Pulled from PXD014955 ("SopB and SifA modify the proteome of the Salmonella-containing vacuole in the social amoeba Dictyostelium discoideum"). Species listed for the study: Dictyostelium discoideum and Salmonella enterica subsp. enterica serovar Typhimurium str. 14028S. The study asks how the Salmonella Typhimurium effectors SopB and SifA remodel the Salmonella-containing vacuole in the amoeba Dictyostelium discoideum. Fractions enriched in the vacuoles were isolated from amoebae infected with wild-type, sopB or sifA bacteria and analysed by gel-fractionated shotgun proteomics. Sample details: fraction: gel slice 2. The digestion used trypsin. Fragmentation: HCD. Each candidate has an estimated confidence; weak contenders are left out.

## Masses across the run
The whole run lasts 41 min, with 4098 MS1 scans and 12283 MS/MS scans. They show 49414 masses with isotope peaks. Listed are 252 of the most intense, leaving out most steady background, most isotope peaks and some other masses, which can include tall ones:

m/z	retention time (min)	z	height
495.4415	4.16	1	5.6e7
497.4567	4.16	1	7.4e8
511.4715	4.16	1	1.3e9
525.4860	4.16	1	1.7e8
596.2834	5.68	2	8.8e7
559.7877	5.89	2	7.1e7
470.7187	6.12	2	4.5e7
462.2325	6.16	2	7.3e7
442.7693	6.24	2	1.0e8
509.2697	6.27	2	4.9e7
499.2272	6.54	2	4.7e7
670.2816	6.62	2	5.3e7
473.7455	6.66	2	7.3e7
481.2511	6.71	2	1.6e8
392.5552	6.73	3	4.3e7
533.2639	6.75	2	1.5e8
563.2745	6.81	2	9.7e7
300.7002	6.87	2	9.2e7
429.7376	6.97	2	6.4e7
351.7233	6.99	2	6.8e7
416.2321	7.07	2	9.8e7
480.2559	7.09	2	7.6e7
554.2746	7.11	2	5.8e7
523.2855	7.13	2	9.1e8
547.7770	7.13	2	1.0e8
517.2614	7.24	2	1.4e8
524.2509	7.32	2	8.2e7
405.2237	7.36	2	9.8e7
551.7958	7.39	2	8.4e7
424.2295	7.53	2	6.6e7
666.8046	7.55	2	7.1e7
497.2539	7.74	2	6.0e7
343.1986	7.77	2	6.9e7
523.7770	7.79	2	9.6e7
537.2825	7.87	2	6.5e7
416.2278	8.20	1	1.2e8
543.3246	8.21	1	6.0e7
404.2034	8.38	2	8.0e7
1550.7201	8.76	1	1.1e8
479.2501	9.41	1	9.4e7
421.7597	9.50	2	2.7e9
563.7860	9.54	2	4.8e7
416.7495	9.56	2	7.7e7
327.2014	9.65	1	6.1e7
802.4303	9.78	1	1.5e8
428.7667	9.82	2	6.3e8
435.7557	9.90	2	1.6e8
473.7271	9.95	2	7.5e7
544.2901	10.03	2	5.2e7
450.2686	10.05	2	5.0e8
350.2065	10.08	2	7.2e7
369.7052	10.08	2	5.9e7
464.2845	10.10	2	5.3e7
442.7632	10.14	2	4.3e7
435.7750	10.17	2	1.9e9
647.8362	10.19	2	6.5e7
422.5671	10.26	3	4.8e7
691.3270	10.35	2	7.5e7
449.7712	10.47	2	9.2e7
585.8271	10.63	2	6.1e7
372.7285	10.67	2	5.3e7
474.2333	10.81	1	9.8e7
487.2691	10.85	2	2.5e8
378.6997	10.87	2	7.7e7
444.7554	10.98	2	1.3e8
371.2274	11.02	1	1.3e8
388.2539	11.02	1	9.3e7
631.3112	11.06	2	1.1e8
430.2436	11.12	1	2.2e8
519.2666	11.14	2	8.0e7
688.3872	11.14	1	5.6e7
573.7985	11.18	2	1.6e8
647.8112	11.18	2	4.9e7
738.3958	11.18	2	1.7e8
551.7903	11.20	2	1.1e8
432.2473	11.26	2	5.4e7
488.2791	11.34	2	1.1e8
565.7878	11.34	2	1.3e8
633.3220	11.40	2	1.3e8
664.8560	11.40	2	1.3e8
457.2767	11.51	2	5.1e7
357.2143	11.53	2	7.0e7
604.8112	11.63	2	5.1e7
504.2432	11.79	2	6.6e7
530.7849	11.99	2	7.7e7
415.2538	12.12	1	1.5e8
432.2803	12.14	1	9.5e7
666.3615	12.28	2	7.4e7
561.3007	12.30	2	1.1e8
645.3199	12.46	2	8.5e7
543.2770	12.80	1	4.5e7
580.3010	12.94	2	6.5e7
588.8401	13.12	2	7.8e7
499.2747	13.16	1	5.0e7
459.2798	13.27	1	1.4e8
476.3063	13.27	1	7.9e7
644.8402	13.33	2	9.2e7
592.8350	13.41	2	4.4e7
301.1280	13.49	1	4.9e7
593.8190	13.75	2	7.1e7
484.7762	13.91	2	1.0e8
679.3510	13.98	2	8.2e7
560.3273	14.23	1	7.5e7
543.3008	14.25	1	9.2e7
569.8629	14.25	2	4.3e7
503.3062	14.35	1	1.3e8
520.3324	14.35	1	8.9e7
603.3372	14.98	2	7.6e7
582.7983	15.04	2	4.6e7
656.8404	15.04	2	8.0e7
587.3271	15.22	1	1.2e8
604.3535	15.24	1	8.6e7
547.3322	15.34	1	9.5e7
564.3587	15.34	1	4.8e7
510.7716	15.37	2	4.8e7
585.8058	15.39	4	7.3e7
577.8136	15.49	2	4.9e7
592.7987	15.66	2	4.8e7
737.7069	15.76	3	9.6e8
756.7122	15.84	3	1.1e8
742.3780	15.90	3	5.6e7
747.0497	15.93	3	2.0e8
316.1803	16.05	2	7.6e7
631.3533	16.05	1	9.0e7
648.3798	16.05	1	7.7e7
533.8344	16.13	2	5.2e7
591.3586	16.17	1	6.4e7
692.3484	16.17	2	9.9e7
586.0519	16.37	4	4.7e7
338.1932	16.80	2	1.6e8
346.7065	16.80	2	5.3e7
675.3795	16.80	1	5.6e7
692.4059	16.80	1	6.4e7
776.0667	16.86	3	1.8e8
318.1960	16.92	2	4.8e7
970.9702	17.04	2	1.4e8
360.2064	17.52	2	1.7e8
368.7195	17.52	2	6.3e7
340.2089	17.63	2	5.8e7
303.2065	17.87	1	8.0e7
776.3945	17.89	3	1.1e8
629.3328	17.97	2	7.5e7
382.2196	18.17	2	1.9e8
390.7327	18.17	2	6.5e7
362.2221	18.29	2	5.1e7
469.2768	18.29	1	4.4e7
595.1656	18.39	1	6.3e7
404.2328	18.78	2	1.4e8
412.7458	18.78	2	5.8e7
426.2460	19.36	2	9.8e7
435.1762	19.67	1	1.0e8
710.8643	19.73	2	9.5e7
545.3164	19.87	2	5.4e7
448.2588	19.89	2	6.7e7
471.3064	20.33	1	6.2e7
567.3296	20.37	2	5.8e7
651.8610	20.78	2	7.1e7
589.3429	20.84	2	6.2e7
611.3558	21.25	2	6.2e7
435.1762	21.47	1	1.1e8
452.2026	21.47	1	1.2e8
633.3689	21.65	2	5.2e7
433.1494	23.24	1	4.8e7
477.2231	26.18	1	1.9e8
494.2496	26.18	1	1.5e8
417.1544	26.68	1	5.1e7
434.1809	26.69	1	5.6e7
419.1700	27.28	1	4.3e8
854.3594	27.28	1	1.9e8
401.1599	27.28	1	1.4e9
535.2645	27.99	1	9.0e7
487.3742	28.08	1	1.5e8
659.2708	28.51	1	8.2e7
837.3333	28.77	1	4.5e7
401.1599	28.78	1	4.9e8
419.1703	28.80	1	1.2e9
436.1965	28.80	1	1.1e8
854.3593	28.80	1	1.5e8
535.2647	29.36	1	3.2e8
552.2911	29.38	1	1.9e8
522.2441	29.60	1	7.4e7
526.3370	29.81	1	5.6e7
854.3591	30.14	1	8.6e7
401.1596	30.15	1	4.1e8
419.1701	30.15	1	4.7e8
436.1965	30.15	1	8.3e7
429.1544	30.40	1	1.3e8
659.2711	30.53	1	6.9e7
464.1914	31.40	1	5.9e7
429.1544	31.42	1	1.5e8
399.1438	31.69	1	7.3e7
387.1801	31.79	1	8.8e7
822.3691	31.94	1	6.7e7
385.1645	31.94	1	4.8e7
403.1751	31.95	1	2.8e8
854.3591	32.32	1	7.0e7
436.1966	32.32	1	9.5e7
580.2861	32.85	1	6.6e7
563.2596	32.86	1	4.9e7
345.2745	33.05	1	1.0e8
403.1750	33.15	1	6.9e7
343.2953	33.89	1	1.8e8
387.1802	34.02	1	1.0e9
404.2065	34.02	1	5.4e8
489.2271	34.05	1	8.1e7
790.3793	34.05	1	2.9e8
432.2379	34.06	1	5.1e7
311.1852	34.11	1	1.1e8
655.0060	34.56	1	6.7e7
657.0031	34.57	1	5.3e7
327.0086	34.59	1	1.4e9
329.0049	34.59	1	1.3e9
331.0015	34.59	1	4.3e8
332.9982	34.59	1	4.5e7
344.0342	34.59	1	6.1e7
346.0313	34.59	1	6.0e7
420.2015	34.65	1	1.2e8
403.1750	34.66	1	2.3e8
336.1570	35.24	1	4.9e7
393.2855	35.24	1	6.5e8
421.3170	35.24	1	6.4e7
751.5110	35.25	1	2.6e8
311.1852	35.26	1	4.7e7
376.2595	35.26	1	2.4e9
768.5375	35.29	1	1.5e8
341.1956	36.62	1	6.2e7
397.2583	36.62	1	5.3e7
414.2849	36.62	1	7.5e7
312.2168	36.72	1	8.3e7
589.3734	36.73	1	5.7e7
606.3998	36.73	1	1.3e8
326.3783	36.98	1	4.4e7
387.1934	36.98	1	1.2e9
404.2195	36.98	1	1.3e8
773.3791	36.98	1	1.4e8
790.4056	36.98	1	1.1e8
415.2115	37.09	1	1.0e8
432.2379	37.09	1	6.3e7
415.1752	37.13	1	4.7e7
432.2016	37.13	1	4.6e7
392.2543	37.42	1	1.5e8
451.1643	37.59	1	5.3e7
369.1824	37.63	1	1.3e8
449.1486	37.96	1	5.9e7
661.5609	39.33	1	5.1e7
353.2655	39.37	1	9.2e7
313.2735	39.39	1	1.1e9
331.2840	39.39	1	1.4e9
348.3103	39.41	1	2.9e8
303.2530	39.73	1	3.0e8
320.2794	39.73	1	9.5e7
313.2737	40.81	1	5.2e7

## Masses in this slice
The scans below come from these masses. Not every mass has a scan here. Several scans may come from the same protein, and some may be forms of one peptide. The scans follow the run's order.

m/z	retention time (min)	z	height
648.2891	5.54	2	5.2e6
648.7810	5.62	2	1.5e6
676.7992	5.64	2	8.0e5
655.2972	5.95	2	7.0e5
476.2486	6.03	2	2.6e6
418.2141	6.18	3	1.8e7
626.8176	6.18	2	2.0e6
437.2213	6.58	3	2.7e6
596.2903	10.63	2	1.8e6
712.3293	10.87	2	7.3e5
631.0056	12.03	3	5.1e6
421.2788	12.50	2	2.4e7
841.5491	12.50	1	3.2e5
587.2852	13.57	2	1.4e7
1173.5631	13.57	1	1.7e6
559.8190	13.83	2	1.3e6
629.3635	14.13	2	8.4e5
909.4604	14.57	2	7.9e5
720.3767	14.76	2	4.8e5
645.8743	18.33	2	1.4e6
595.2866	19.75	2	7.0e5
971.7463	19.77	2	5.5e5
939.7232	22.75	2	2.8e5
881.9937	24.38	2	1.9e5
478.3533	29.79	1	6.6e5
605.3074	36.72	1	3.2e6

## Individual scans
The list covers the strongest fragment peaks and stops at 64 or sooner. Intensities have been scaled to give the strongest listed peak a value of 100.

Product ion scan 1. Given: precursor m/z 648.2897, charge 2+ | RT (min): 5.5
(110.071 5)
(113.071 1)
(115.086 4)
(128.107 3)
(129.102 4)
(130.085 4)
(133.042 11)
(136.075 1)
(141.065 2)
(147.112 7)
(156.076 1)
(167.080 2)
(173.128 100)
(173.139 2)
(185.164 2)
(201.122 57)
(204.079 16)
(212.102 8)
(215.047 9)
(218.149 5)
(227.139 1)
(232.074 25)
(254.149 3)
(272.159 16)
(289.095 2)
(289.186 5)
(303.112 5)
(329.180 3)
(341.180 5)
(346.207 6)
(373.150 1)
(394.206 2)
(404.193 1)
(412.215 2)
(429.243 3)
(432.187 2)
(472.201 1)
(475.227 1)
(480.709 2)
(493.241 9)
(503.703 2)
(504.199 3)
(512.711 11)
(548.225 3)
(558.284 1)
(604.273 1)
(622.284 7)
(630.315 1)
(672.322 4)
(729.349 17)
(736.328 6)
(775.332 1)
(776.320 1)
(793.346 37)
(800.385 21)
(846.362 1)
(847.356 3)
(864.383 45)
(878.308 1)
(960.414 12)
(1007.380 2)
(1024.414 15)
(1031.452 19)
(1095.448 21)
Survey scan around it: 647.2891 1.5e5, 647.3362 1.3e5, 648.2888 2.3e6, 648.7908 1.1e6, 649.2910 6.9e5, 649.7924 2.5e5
Candidates:
- SIAC[+57.0215]AGNEM[+15.9949]QAK | high, 99%
Protein: Major vault protein alpha (mvpA, P34118)
Assignments: 129.102 -> y1-H2O, 130.085 -> y1-NH3, 133.042 -> immonium C(cam), 147.112 -> y1, 173.128 -> a2, 201.122 -> b2, 204.079 -> internal-AC[+57.0215]-CO, 218.149 -> y2, 232.074 -> internal-AC[+57.0215], 254.149 -> b3-H2O, 272.159 -> b3, 289.095 -> internal-C[+57.0215]AG, 303.112 -> internal-AC[+57.0215]A, 329.180 -> y3-NH3, 346.207 -> y3, 404.193 -> a4, 429.243 -> y4-CH4SO, 432.187 -> b4, 480.709 -> y9-CH4SO^2, 493.241 -> y4, 503.703 -> y9-H2O^2, 504.199 -> y9-NH3^2, 512.711 -> y9^2, 548.225 -> y10^2, 558.284 -> y5-CH4SO, 604.273 -> y5-H2O, 622.284 -> y5, 729.349 -> y7-CH4SO, 736.328 -> y6, 775.332 -> y7-H2O, 776.320 -> y7-NH3, 793.346 -> y7, 800.385 -> y8-CH4SO, 847.356 -> y8-NH3, 864.383 -> y8, 960.414 -> y9-CH4SO, 1007.380 -> y9-NH3, 1024.414 -> y9, 1031.452 -> y10-CH4SO, 1095.448 -> y10

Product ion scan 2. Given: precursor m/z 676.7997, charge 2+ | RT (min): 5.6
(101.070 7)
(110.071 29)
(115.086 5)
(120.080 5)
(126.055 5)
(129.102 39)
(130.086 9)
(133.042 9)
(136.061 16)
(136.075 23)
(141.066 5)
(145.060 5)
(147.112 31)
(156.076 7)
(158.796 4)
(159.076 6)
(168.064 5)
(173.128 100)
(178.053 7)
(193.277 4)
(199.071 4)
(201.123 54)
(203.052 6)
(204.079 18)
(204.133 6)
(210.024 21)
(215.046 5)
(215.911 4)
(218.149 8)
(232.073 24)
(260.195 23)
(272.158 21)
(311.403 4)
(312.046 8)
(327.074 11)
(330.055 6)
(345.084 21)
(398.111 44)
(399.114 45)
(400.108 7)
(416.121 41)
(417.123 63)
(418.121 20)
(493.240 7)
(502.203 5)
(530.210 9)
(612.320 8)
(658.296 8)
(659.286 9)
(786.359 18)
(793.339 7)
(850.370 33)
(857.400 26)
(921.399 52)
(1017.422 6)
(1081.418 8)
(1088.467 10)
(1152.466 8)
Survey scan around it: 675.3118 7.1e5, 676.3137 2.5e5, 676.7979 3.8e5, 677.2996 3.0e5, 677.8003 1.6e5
Against scan 1, the neutral mass is about 57.02 Da heavier. The peaks in common include scan 1's b2, b3, y1, y2 and y4. Shifted by that mass: scan 1's y6 to 793.339, y7 to 850.370, y8 to 921.399, y9 to 1081.418, y10 to 1152.466.
Candidates:
- SIAC[+57.0215]AGNE[+57.0215]M[+15.9949]QAK | medium, 75%
- something unlisted | very low, 25%
Protein: Major vault protein alpha (mvpA, P34118), if the peptide is right
Assignments: 101.070 -> immonium Q, 129.102 -> y1-H2O, 130.086 -> y1-NH3, 133.042 -> immonium C(cam), 147.112 -> y1, 173.128 -> a2, 201.123 -> b2, 218.149 -> y2, 272.158 -> b3, 493.240 -> y4, 793.339 -> y6, 850.370 -> y7, 857.400 -> y8-CH4SO, 921.399 -> y8, 1081.418 -> y9, 1088.467 -> y10-CH4SO, 1152.466 -> y10

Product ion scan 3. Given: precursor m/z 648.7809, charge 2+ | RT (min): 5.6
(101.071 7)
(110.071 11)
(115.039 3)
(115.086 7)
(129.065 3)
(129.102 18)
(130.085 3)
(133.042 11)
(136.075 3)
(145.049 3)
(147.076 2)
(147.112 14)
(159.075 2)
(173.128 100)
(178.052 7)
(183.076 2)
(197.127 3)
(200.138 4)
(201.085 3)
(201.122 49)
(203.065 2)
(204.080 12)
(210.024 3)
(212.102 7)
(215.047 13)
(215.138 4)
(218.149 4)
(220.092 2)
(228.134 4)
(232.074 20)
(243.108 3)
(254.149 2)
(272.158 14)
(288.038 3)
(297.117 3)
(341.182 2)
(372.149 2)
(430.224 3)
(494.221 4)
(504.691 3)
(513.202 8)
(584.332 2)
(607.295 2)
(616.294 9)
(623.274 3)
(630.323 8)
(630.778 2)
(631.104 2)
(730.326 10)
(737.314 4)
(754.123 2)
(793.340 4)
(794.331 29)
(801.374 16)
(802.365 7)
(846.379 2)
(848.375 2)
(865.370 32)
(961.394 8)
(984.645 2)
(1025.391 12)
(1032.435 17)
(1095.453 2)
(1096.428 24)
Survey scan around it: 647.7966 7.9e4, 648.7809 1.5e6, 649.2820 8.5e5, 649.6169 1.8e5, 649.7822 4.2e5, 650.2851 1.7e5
Relative to scan 1, this peptide measures about 0.98 Da heavier. The peaks in common include scan 1's b2, b3, y1 and y2. Shifted by that mass: scan 1's y4 to 494.221, y5 to 623.274, y6 to 737.314, y7 to 794.331, y8 to 865.370.
Candidates:
- SIAC[+57.0215]AGNEM[+15.9949]Q[+0.9840]AK | high, 98%
Protein: Major vault protein alpha (mvpA, P34118)
Assignments: 101.071 -> internal-AG-CO, 129.065 -> internal-AG, 129.102 -> y1-H2O, 130.085 -> y1-NH3, 133.042 -> immonium C(cam), 147.112 -> y1, 173.128 -> a2, 200.138 -> y2-H2O, 201.085 -> internal-Q[+0.9840]A, 201.122 -> b2, 204.080 -> internal-AC[+57.0215]-CO, 218.149 -> y2, 232.074 -> internal-AC[+57.0215], 243.108 -> internal-AGN, 254.149 -> b3-H2O, 272.158 -> b3, 372.149 -> internal-AGNE, 430.224 -> y4-CH4SO, 494.221 -> y4, 504.691 -> y9-NH3^2, 513.202 -> y9^2, 623.274 -> y5, 737.314 -> y6, 794.331 -> y7, 801.374 -> y8-CH4SO, 865.370 -> y8, 961.394 -> y9-CH4SO, 1025.391 -> y9, 1032.435 -> y10-CH4SO, 1096.428 -> y10

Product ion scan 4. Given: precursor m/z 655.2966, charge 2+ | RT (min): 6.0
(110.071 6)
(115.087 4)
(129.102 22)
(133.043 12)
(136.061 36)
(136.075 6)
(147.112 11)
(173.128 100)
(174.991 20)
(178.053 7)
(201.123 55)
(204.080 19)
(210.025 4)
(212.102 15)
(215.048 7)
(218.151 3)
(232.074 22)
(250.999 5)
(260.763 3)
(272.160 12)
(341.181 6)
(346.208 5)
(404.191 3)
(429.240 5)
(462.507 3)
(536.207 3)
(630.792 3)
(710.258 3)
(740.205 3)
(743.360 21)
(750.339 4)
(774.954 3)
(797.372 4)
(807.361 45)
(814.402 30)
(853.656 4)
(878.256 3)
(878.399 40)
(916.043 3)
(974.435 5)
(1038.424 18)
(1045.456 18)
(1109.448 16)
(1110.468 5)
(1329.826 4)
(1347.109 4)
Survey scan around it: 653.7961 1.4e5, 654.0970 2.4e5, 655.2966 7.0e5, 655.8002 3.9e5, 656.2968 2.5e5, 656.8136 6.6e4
Compared with scan 1, this peptide measures about 14.01 Da heavier. Shared peaks include that scan's b2, b3, y1, y2 and y3. Moved by the same mass: that scan's y6 to 750.339, y7 to 807.361, y8 to 878.399, y9 to 1038.424.
Candidates:
- SIAC[+57.0215]AGNE[+14.0157]M[+15.9949]QAK | fairly high, 85%
- something unlisted | very low, 15%
Protein: Major vault protein alpha (mvpA, P34118)
Assignments: 129.102 -> y1-H2O, 133.043 -> immonium C(cam), 147.112 -> y1, 173.128 -> a2, 201.123 -> b2, 204.080 -> internal-AC[+57.0215]-CO, 218.151 -> y2, 232.074 -> internal-AC[+57.0215], 272.160 -> b3, 346.208 -> y3, 404.191 -> y7^2, 743.360 -> y7-CH4SO, 750.339 -> y6, 807.361 -> y7, 814.402 -> y8-CH4SO, 878.399 -> y8, 974.435 -> y9-CH4SO, 1038.424 -> y9

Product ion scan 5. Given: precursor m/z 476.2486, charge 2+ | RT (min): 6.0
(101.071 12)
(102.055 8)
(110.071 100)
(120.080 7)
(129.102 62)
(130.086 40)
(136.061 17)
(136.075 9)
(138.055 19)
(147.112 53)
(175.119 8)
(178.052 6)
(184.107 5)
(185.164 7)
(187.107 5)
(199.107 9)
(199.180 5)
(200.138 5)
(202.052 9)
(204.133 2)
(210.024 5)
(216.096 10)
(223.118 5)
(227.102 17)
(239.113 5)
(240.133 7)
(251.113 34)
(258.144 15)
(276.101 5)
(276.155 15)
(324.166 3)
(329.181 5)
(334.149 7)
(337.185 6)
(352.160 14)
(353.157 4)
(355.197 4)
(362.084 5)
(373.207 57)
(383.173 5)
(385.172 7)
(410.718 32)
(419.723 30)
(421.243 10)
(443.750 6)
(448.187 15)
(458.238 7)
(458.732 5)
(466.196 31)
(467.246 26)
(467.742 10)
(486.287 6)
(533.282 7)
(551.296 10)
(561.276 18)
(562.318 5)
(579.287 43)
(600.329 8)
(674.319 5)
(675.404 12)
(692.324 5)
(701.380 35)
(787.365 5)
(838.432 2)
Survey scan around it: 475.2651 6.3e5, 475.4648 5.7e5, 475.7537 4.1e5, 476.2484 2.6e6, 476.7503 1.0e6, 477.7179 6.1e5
Candidates:
- [+42.0106]-AHTNLPEK | high, 99%
Protein: Nck-associated protein 1 homolog (napA, Q869Q3)
Assignments: 102.055 -> immonium E, 110.071 -> immonium H, 129.102 -> y1-H2O, 130.086 -> y1-NH3, 147.112 -> y1, 199.107 -> internal-PE-CO, 216.096 -> internal-TN, 223.118 -> a2, 227.102 -> internal-PE, 239.113 -> internal-HT, 251.113 -> b2, 258.144 -> y2-H2O, 276.155 -> y2, 324.166 -> a3, 329.181 -> internal-TNL, 334.149 -> b3-H2O, 352.160 -> b3, 353.157 -> internal-HTN, 355.197 -> y3-H2O, 373.207 -> y3, 410.718 -> y7-H2O^2, 419.723 -> y7^2, 467.246 -> precursor-H2O^2, 486.287 -> y4, 561.276 -> b5-H2O, 579.287 -> b5, 600.329 -> y5, 701.380 -> y6, 787.365 -> b7-H2O, 838.432 -> y7

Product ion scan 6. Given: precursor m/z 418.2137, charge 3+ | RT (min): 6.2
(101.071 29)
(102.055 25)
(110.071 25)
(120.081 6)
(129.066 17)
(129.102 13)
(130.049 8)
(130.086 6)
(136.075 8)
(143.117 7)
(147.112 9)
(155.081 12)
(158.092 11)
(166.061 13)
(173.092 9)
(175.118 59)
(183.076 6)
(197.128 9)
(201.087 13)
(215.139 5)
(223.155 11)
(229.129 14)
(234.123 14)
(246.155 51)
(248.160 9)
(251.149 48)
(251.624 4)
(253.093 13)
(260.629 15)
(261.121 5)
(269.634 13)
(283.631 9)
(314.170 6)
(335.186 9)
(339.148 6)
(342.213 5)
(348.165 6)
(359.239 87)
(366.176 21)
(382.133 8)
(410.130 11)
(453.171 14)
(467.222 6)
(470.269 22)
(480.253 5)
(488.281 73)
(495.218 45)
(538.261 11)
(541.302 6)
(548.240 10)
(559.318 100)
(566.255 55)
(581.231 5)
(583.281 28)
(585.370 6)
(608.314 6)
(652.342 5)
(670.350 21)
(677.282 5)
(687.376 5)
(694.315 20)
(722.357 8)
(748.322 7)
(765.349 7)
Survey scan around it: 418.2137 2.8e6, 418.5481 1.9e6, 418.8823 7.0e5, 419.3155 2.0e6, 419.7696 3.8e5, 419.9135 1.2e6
Candidates:
- IHDEAQAELAR | high, 99%
Protein: Major vault protein alpha (mvpA, P34118)
Assignments: 101.071 -> immonium Q, 102.055 -> immonium E, 110.071 -> immonium H, 158.092 -> y1-NH3, 173.092 -> internal-EA-CO, 175.118 -> y1, 183.076 -> internal-EA-H2O, 201.087 -> internal-EA, 223.155 -> a2, 229.129 -> y2-NH3, 246.155 -> y2, 251.149 -> b2, 253.093 -> internal-HD, 283.631 -> b5^2, 314.170 -> internal-AEL, 335.186 -> y6-H2O^2, 339.148 -> b6-NH3^2, 342.213 -> y3-NH3, 348.165 -> b3-H2O, 359.239 -> y3, 366.176 -> b3, 382.133 -> internal-HDE, 453.171 -> internal-HDEA, 467.222 -> a4, 470.269 -> y4-H2O, 488.281 -> y4, 495.218 -> b4, 538.261 -> a5, 541.302 -> y5-H2O, 548.240 -> b5-H2O, 559.318 -> y5, 566.255 -> b5, 670.350 -> y6-NH3, 677.282 -> b6-NH3, 687.376 -> y6, 694.315 -> b6, 748.322 -> b7-NH3, 765.349 -> b7

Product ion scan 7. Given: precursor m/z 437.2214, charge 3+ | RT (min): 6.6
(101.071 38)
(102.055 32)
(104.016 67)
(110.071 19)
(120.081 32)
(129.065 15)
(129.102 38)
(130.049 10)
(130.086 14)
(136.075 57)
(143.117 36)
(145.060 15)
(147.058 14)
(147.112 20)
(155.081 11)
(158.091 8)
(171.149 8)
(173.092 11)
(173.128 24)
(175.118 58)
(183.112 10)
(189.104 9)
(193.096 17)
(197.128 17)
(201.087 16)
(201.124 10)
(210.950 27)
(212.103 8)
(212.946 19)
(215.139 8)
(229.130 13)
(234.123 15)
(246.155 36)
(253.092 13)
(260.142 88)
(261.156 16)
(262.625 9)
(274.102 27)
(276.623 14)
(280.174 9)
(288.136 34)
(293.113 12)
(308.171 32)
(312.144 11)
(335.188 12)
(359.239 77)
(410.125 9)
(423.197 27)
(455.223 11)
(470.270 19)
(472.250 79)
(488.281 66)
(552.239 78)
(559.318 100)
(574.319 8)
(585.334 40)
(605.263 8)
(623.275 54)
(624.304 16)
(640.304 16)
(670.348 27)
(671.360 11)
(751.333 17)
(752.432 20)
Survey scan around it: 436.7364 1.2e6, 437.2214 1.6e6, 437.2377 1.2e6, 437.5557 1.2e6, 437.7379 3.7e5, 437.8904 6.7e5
Candidates:
- [+57.0215]-IHDEAQAELAR | low, 50%
- IH[+57.0215]DEAQAELAR | very low, 20%
- something unlisted | very low, 30%
The site of the modification is ambiguous.
Protein: Major vault protein alpha (mvpA, P34118), if the peptide is right
Assignments, assuming the first: 101.071 -> immonium Q, 102.055 -> immonium E, 110.071 -> immonium H, 143.117 -> a1, 158.091 -> y1-NH3, 173.092 -> internal-EA-CO, 175.118 -> y1, 201.087 -> internal-EA, 212.103 -> b3^2, 229.130 -> y2-NH3, 246.155 -> y2, 253.092 -> internal-HD, 276.623 -> b4^2, 280.174 -> a2, 308.171 -> b2, 312.144 -> b5^2, 335.188 -> y6-H2O^2, 359.239 -> y3, 423.197 -> b3, 470.270 -> y4-H2O, 488.281 -> y4, 552.239 -> b4, 559.318 -> y5, 605.263 -> b5-H2O, 623.275 -> b5, 670.348 -> y6-NH3, 751.333 -> b6

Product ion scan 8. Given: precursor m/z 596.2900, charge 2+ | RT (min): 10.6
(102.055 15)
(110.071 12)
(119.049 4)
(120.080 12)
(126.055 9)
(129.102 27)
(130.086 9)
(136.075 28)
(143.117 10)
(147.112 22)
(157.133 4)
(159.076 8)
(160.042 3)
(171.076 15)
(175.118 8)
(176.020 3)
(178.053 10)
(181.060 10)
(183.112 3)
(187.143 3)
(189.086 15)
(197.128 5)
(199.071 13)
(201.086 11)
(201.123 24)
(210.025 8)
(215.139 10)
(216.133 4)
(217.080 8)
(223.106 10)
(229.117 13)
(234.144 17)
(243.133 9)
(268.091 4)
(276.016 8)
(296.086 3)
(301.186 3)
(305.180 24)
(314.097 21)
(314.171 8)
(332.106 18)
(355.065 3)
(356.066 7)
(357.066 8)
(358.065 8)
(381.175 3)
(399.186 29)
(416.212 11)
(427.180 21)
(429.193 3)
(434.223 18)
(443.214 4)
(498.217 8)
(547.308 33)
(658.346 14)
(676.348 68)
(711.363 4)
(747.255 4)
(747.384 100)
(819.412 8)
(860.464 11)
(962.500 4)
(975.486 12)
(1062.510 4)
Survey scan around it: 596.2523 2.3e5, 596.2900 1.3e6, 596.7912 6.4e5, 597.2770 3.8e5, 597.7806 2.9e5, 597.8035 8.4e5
Candidates:
- Q[+0.9840]SDLAEIEASK | high, 99%
Protein: Major vault protein alpha (mvpA, P34118)
Assignments: 102.055 -> a1, 129.102 -> y1-H2O, 130.086 -> y1-NH3, 147.112 -> y1, 159.076 -> internal-AS, 189.086 -> a2, 199.071 -> b2-H2O, 201.086 -> internal-AE, 201.123 -> internal-DL-CO, 215.139 -> internal-EI-CO, 216.133 -> y2-H2O, 217.080 -> b2, 229.117 -> internal-DL, 234.144 -> y2, 243.133 -> internal-EI, 305.180 -> y3, 314.097 -> b3-H2O, 314.171 -> internal-LAE, 332.106 -> b3, 416.212 -> y4-H2O, 427.180 -> b4-H2O, 429.193 -> internal-DLAE, 434.223 -> y4, 443.214 -> internal-AEIE, 498.217 -> b5-H2O, 547.308 -> y5, 658.346 -> y6-H2O, 676.348 -> y6, 747.384 -> y7, 860.464 -> y8, 975.486 -> y9

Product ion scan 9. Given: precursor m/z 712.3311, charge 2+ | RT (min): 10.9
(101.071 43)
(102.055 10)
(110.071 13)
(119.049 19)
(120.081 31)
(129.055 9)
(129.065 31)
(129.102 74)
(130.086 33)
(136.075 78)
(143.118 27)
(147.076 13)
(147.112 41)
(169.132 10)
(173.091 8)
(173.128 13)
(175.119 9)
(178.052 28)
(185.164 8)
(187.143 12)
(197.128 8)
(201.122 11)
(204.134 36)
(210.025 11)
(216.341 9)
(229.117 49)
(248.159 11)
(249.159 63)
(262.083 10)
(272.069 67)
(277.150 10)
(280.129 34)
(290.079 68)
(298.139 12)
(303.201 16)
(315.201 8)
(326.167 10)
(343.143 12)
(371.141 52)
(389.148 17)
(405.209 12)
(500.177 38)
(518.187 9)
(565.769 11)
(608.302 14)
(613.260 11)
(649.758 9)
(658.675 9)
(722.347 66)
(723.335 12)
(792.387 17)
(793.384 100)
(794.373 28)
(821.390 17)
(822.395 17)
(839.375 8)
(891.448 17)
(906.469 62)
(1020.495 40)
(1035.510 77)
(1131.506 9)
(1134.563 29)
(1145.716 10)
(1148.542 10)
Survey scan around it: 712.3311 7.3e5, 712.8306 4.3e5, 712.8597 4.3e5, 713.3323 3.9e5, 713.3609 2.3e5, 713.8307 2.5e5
Candidates:
- EC[+57.0215]VELANSC[+57.0215]LTK | high, 99%
Protein: Nck-associated protein 1 homolog (napA, Q869Q3)
Assignments: 102.055 -> a1, 129.102 -> y1-H2O, 130.086 -> y1-NH3, 147.112 -> y1, 201.122 -> internal-VE-CO, 229.117 -> internal-VE, 248.159 -> y2, 262.083 -> a2, 272.069 -> b2-H2O, 290.079 -> b2, 371.141 -> b3-H2O, 389.148 -> b3, 500.177 -> b4-H2O, 518.187 -> b4, 608.302 -> y5, 613.260 -> b5-H2O, 722.347 -> y6, 793.384 -> y7, 906.469 -> y8, 1035.510 -> y9

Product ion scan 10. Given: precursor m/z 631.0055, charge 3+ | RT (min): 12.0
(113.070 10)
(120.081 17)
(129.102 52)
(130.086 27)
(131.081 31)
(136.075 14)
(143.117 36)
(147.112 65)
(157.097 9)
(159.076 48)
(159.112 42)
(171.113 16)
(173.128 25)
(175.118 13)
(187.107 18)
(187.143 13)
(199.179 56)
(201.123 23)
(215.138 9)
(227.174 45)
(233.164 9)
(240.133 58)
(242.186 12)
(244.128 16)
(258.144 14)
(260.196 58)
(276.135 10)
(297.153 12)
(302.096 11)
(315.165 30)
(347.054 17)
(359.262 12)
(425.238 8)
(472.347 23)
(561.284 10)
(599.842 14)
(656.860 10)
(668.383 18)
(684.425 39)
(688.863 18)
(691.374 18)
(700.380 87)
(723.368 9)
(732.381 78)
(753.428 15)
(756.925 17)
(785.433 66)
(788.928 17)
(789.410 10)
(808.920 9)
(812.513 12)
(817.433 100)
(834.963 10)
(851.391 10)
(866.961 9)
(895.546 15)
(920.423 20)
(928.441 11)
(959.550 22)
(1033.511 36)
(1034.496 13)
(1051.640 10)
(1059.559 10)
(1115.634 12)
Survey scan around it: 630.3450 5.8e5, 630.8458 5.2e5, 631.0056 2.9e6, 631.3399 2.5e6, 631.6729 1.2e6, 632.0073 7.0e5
Candidates:
- ASVGISNM[+15.9949]GVM[+15.9949]KPDLVIK | high, 99%
Protein: V-type proton ATPase proteolipid subunit (vatP, P54642)
Assignments: 129.102 -> y1-H2O, 130.086 -> y1-NH3, 131.081 -> a2, 143.117 -> internal-GI-CO, 147.112 -> y1, 157.097 -> internal-VG, 159.076 -> b2, 159.112 -> internal-SV-CO, 171.113 -> internal-GI, 173.128 -> internal-IS-CO, 187.107 -> internal-SV, 201.123 -> internal-IS, 240.133 -> b3-H2O, 242.186 -> y2-H2O, 244.128 -> internal-SVG, 258.144 -> b3, 260.196 -> y2, 276.135 -> internal-M[+15.9949]K, 297.153 -> b4-H2O, 315.165 -> b4, 359.262 -> y3, 425.238 -> internal-PDLV, 472.347 -> y4, 656.860 -> y12-CH4SO^2, 684.425 -> y6, 688.863 -> y12^2, 700.380 -> y13-CH4SO^2, 723.368 -> y13-H2O^2, 732.381 -> y13^2, 756.925 -> y14-CH4SO^2, 785.433 -> y15-CH4SO^2, 788.928 -> y14^2, 808.920 -> y15-NH3^2, 812.513 -> y7, 817.433 -> y15^2, 834.963 -> y16-CH4SO^2, 866.961 -> y16^2, 959.550 -> y8, 1051.640 -> y10-CH4SO, 1115.634 -> y10

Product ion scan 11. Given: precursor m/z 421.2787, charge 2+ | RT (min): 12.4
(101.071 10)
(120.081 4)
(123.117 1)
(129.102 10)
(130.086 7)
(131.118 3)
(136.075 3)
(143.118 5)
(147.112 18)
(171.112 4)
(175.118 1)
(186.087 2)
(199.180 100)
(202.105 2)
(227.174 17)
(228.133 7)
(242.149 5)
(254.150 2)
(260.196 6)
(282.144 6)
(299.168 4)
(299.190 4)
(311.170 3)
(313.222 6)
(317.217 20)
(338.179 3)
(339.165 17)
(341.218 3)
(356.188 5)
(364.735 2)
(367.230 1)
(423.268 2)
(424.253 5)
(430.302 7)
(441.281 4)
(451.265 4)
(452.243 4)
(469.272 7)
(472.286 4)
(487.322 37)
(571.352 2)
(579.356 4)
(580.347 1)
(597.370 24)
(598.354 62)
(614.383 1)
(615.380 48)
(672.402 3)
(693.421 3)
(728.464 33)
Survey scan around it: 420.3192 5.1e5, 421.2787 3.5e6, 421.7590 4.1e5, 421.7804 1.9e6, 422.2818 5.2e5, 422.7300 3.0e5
Candidates:
- LLQGLGLK | high, 98%
Protein: Major vault protein alpha (mvpA, P34118)
Assignments: 101.071 -> immonium Q, 129.102 -> y1-H2O, 130.086 -> y1-NH3, 143.118 -> internal-GL-CO, 147.112 -> y1, 171.112 -> internal-GL, 186.087 -> internal-QG, 199.180 -> a2, 227.174 -> b2, 228.133 -> internal-GLG, 242.149 -> internal-LQ, 260.196 -> y2, 299.168 -> internal-LQG, 317.217 -> y3, 341.218 -> internal-GLGL, 364.735 -> y7^2, 430.302 -> y4, 487.322 -> y5, 598.354 -> y6-NH3, 615.380 -> y6, 728.464 -> y7

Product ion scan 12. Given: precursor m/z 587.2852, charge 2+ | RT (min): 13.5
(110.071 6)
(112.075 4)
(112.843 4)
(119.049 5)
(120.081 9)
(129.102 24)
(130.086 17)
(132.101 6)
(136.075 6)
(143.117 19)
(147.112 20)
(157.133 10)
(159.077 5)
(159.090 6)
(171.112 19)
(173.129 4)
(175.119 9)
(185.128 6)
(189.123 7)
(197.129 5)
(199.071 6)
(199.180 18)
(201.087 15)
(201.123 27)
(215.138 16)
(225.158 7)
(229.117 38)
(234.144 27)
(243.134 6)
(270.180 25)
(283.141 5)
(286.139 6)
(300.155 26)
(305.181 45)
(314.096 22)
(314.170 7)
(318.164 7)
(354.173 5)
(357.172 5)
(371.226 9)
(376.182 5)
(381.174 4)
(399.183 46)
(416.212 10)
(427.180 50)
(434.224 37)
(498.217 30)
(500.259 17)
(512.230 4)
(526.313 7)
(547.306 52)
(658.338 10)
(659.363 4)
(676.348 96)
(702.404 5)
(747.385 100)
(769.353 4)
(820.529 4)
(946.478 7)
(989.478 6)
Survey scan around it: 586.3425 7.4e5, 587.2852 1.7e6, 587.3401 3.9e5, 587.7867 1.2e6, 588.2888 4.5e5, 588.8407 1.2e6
Relative to scan 8, the neutral mass is about 18.01 Da lighter. Shared peaks include scan 8's y1, y2, y3, y4, y5, y6 and y7. Shifted by that mass: that scan's b2 to 199.071, b3 to 314.096.
Candidates:
- [-17.0265]-QSDLAEIEASK | high, 99%
Protein: Major vault protein alpha (mvpA, P34118)
Assignments: 129.102 -> y1-H2O, 130.086 -> y1-NH3, 147.112 -> y1, 157.133 -> internal-LA-CO, 159.077 -> internal-AS, 185.128 -> internal-LA, 199.071 -> b2, 201.087 -> internal-AE, 201.123 -> internal-DL-CO, 215.138 -> internal-EI-CO, 229.117 -> internal-DL, 234.144 -> y2, 243.134 -> internal-EI, 300.155 -> internal-DLA, 305.181 -> y3, 314.096 -> b3, 314.170 -> internal-LAE, 399.183 -> a4, 416.212 -> y4-H2O, 427.180 -> b4, 434.224 -> y4, 498.217 -> b5, 547.306 -> y5, 658.338 -> y6-H2O, 676.348 -> y6, 747.385 -> y7

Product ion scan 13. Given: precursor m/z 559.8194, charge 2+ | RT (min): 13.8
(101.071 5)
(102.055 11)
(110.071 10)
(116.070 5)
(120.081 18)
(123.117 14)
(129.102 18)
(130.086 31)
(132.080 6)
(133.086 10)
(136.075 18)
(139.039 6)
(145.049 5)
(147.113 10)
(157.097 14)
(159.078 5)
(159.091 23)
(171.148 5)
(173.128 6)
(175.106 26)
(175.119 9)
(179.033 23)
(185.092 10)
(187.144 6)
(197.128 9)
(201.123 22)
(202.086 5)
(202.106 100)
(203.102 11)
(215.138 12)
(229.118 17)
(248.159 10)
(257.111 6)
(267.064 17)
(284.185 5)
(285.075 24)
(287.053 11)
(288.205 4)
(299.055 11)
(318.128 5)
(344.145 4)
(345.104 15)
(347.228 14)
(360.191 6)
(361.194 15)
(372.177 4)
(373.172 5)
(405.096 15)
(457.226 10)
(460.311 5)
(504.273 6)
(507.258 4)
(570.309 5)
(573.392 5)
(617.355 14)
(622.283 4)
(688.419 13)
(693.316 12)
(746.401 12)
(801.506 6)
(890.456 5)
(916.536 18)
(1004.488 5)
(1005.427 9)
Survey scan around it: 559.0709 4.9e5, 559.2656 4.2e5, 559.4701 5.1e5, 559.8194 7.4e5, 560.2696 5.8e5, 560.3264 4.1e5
Candidates:
- TTDLDLIVTK | high, 99%
Protein: Nck-associated protein 1 homolog (napA, Q869Q3)
Assignments: 129.102 -> y1-H2O, 130.086 -> y1-NH3, 147.113 -> y1, 175.106 -> a2, 185.092 -> b2-H2O, 203.102 -> b2, 248.159 -> y2, 318.128 -> b3, 344.145 -> internal-DLD, 347.228 -> y3, 457.226 -> internal-DLDL, 460.311 -> y4, 573.392 -> y5, 688.419 -> y6, 801.506 -> y7, 916.536 -> y8

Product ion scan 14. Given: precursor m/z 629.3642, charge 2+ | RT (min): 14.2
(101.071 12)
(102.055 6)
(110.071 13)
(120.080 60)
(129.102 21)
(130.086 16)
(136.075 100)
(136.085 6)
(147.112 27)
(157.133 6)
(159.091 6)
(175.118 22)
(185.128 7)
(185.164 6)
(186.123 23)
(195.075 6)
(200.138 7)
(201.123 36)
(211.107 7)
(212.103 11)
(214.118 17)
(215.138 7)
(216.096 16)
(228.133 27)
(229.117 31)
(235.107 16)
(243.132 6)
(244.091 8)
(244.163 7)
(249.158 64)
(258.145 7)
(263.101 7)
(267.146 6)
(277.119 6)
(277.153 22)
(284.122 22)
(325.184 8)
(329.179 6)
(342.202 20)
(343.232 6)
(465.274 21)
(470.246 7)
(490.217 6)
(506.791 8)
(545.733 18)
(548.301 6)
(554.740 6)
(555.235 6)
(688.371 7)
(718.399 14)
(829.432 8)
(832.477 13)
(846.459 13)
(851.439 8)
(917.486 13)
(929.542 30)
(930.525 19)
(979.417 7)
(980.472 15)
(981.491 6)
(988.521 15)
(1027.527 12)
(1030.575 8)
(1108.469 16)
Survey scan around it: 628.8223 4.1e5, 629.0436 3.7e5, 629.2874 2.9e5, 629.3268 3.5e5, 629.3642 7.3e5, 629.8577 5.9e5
Candidates:
- LNTPGVVFSPVK | fairly high, 90%
Protein: Nck-associated protein 1 homolog (napA, Q869Q3)
Assignments: 120.080 -> immonium F, 129.102 -> y1-H2O, 130.086 -> y1-NH3, 147.112 -> y1, 200.138 -> a2, 211.107 -> b2-NH3, 228.133 -> b2, 329.179 -> b3, 343.232 -> y3, 465.274 -> y9^2, 506.791 -> y10-H2O^2, 832.477 -> y8, 929.542 -> y9, 1030.575 -> y10

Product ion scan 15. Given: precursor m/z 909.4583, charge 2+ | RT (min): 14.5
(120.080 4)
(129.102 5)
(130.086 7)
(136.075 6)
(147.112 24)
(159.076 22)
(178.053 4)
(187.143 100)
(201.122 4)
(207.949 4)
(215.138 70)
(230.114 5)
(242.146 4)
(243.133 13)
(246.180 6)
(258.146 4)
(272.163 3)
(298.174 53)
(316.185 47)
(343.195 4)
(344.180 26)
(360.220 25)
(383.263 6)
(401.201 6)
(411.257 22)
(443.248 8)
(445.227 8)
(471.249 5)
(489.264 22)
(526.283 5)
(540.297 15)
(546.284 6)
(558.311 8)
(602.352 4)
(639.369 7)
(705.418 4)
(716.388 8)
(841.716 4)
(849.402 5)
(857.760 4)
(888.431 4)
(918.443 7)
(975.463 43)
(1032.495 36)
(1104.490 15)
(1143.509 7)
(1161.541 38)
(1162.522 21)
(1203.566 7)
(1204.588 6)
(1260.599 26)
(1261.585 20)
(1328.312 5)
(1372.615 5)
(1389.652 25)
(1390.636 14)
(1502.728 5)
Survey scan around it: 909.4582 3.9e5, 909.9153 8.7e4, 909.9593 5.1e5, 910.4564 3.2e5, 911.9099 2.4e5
Candidates:
- TITLEVEGSD[+57.0215]NIENVK | medium, 75%
- TITLEVE[+57.0215]GSDNIENVK | very low, 15%
The site of the modification is ambiguous.
Protein: Ubiquitin-ribosomal protein eL40 fusion protein (ubqB, P14794) (or a close relative)
Assignments, assuming the first: 129.102 -> y1-H2O, 130.086 -> y1-NH3, 147.112 -> y1, 187.143 -> a2, 215.138 -> b2, 243.133 -> internal-LE, 246.180 -> y2, 298.174 -> b3-H2O, 316.185 -> b3, 343.195 -> y3-NH3, 344.180 -> internal-TLE, 360.220 -> y3, 411.257 -> b4-H2O, 443.248 -> internal-TLEV, 471.249 -> y4-H2O, 489.264 -> y4, 540.297 -> b5-H2O, 558.311 -> b5, 602.352 -> y5, 639.369 -> b6-H2O, 716.388 -> y6, 888.431 -> y7, 975.463 -> y8, 1032.495 -> y9, 1143.509 -> y10-H2O, 1161.541 -> y10, 1260.599 -> y11, 1372.615 -> y12-NH3, 1389.652 -> y12, 1502.728 -> y13

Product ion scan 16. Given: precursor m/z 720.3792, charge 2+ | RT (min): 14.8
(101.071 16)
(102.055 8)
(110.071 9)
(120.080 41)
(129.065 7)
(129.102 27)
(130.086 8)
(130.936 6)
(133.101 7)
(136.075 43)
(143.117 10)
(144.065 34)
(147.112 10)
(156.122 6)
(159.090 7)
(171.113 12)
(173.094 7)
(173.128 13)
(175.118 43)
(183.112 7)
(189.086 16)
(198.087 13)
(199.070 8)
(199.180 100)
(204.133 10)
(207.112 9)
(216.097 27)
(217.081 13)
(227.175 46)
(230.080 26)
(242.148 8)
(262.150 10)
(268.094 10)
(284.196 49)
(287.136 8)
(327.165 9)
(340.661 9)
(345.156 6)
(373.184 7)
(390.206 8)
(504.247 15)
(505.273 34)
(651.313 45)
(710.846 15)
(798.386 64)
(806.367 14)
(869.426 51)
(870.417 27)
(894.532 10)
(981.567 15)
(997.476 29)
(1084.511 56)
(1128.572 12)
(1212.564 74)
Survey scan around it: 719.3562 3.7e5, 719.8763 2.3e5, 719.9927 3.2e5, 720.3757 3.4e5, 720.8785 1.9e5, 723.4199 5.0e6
Candidates:
- LLGASQAFFNQSR selected as M+1 | high, 99%
Protein: Ergosterol biosynthetic protein 28 homolog (DDB_G0290393, Q54G55)
Assignments: 101.071 -> immonium Q, 120.080 -> immonium F, 129.065 -> internal-GA, 143.117 -> internal-LG-CO, 171.113 -> internal-LG, 175.118 -> y1, 198.087 -> internal-SQ-H2O, 199.180 -> a2, 216.097 -> internal-SQ, 227.175 -> b2, 242.148 -> internal-LGA, 262.150 -> y2, 284.196 -> b3, 287.136 -> internal-ASQ, 373.184 -> y3-NH3, 390.206 -> y3, 504.247 -> y4, 651.313 -> y5, 798.386 -> y6, 869.426 -> y7, 997.476 -> y8, 1084.511 -> y9, 1212.564 -> y11

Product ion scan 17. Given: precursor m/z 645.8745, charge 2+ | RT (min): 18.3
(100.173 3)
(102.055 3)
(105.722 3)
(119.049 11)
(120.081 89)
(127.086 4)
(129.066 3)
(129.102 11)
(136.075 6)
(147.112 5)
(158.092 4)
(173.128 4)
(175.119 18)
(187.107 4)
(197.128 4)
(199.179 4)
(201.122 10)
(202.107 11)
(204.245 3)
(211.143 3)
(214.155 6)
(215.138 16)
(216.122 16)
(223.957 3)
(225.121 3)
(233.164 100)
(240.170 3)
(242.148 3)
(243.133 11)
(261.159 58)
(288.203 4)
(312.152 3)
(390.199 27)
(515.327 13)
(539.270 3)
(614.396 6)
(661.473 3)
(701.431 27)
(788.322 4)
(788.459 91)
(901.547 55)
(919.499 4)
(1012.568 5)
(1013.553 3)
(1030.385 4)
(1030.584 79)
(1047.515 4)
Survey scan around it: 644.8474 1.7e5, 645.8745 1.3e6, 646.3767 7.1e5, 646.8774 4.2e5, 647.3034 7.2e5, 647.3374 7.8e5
Candidates:
- FLEISSVNILR | high, 99%
Protein: Nck-associated protein 1 homolog (napA, Q869Q3)
Assignments: 102.055 -> immonium E, 120.081 -> immonium F, 158.092 -> y1-NH3, 173.128 -> internal-IS-CO, 175.119 -> y1, 187.107 -> internal-SV, 201.122 -> internal-IS, 215.138 -> internal-LE-CO, 225.121 -> internal-LE-H2O, 233.164 -> a2, 243.133 -> internal-LE, 261.159 -> b2, 288.203 -> y2, 390.199 -> b3, 515.327 -> y4, 614.396 -> y5, 701.431 -> y6, 788.459 -> y7, 901.547 -> y8, 1012.568 -> y9-H2O, 1013.553 -> y9-NH3, 1030.584 -> y9

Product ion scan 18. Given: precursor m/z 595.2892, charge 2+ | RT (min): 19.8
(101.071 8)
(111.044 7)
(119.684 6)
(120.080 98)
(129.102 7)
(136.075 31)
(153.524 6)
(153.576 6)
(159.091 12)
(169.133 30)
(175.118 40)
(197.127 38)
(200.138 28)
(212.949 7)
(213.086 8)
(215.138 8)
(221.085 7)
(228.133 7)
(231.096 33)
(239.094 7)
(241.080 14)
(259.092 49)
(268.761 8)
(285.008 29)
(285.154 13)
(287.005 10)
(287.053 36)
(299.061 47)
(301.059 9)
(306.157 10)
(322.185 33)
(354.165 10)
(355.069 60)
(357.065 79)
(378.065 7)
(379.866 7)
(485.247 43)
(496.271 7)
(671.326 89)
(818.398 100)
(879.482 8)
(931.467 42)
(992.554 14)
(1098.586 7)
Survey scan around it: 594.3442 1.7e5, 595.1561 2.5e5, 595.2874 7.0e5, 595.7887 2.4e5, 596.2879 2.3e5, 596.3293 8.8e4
Candidates:
- EEIFWYFR | high, 99%
Protein: Nck-associated protein 1 homolog (napA, Q869Q3)
Assignments: 120.080 -> immonium F, 136.075 -> immonium Y, 159.091 -> immonium W, 175.118 -> y1, 231.096 -> a2, 241.080 -> b2-H2O, 259.092 -> b2, 322.185 -> y2, 354.165 -> b3-H2O, 485.247 -> y3, 671.326 -> y4, 818.398 -> y5

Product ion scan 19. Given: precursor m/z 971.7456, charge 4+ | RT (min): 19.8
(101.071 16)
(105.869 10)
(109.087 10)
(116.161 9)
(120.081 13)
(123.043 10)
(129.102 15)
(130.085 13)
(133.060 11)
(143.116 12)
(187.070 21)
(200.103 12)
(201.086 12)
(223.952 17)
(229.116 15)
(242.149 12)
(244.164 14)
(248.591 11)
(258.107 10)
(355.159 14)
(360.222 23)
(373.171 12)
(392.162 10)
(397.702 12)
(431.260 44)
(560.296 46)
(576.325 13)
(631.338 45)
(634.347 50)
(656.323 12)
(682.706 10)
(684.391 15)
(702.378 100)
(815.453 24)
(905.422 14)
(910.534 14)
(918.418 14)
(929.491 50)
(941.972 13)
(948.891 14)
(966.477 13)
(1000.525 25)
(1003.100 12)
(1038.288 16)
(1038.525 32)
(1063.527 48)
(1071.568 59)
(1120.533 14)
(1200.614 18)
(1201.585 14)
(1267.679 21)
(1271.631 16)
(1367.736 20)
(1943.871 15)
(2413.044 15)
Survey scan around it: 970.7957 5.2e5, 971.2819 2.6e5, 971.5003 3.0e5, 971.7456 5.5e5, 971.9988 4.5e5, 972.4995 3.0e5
Candidates:
- KDLLQLQAQSAAVESTGQATAEAQATAEAANIAAEANVK selected as M+1 | medium, 75%
- KDLLQLQAQSAAVESTGQATAEAQ[+0.9840]ATAEAANIAAEANVK | very low, 5%
- KDLLQLQAQSAAVESTGQ[+0.9840]ATAEAQATAEAANIAAEANVK | very low, 5%
Either deamidation, or the instrument picked a heavier isotope.
Protein: Major vault protein alpha (mvpA, P34118)
Assignments, assuming the first: 101.071 -> immonium Q, 129.102 -> y1-H2O, 130.085 -> y1-NH3, 200.103 -> internal-QA, 201.086 -> internal-AE, 229.116 -> internal-DL, 242.149 -> internal-LQ, 360.222 -> y3, 431.260 -> y4, 560.296 -> y5, 631.338 -> y6, 634.347 -> b12^2, 702.378 -> y7, 815.453 -> y8, 910.534 -> b8, 929.491 -> y9, 1000.525 -> y10, 1063.527 -> y22-NH3^2, 1071.568 -> y11, 1200.614 -> y12, 1267.679 -> b12, 1271.631 -> y13

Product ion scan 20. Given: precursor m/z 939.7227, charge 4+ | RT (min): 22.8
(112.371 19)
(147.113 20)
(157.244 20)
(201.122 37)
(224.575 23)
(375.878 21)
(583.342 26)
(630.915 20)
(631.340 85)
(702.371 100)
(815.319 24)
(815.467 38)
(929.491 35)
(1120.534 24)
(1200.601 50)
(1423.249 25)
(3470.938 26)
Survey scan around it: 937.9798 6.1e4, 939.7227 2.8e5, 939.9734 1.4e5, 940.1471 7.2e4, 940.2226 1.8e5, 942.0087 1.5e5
Candidates:
- DLLQLQAQSAAVESTGQATAEAQATAEAANIAAEANVK selected as M+1 | low, 55%
- something unlisted | low, 45%
Protein: Major vault protein alpha (mvpA, P34118), if the peptide is right
Assignments: 147.113 -> y1, 201.122 -> a2, 583.342 -> b5, 631.340 -> y6, 702.371 -> y7, 815.467 -> y8, 929.491 -> y9, 1200.601 -> y12

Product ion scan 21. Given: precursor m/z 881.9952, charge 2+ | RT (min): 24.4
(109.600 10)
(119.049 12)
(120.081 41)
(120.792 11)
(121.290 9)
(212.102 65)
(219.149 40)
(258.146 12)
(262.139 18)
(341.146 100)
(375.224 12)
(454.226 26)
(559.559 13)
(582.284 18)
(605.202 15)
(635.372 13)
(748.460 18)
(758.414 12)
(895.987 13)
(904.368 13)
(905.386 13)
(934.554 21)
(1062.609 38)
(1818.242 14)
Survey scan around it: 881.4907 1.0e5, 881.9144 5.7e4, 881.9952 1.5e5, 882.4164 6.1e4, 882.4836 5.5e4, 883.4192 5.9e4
Candidates:
- FVPNEIQSVIIFLDK selected as M+1 | high, 99%
Protein: Nck-associated protein 1 homolog (napA, Q869Q3)
Assignments: 120.081 -> immonium F, 219.149 -> a2, 262.139 -> y2, 341.146 -> internal-PNE, 375.224 -> y3, 454.226 -> internal-PNEI, 582.284 -> internal-PNEIQ, 635.372 -> y5, 748.460 -> y6, 758.414 -> y13^2, 934.554 -> y8, 1062.609 -> y9

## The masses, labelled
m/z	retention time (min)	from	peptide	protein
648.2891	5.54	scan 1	SIAC[+57.0215]AGNEM[+15.9949]QAK	mvpA
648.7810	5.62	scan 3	SIAC[+57.0215]AGNEM[+15.9949]Q[+0.9840]AK	mvpA
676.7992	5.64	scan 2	SIAC[+57.0215]AGNE[+57.0215]M[+15.9949]QAK (uncertain)	mvpA, if the peptide is right
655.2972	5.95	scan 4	SIAC[+57.0215]AGNE[+14.0157]M[+15.9949]QAK	mvpA
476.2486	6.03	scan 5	[+42.0106]-AHTNLPEK	napA
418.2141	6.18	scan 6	IHDEAQAELAR	mvpA
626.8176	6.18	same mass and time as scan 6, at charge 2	IHDEAQAELAR	mvpA
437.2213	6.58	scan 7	[+57.0215]-IHDEAQAELAR (only a guess)	mvpA, if the peptide is right
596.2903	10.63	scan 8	Q[+0.9840]SDLAEIEASK	mvpA
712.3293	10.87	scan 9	EC[+57.0215]VELANSC[+57.0215]LTK	napA
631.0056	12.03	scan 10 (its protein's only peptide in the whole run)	ASVGISNM[+15.9949]GVM[+15.9949]KPDLVIK	vatP (rests on one peptide)
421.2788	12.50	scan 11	LLQGLGLK	mvpA
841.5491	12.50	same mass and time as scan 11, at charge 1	LLQGLGLK	mvpA
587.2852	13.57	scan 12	[-17.0265]-QSDLAEIEASK	mvpA
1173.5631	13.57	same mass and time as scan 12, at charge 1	[-17.0265]-QSDLAEIEASK	mvpA
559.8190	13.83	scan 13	TTDLDLIVTK	napA
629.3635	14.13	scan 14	LNTPGVVFSPVK	napA
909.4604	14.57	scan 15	TITLEVEGSD[+57.0215]NIENVK (site uncertain)	ubqB (or a close relative)
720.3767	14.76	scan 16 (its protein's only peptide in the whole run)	LLGASQAFFNQSR selected as M+1	Ergosterol biosynthetic protein 28 homolog (Q54G55) (rests on one peptide)
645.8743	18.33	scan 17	FLEISSVNILR	napA
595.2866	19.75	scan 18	EEIFWYFR	napA
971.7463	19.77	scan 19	KDLLQLQAQSAAVESTGQATAEAQATAEAANIAAEANVK selected as M+1 (uncertain)	mvpA
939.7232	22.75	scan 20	DLLQLQAQSAAVESTGQATAEAQATAEAANIAAEANVK selected as M+1 (uncertain)	mvpA, if the peptide is right
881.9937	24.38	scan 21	FVPNEIQSVIIFLDK selected as M+1	napA
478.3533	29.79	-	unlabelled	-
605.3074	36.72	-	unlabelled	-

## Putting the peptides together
- Scans 1, 3, 4, 6, 8, 11, 12 and 19: 5 peptides of Major vault protein alpha (mvpA, P34118). These scans cover residues 667-716, 758-768 and 783-802 of its 843 residues. Scans 2, 7 and 20 may belong here too.
- Scans 5, 9, 13, 14, 17, 18 and 21: 7 peptides of Nck-associated protein 1 homolog (napA, Q869Q3). These scans cover residues 2-9, 376-383, 598-609, 822-833, 917-926, 1079-1089 and 1099-1113 of its 1160 residues.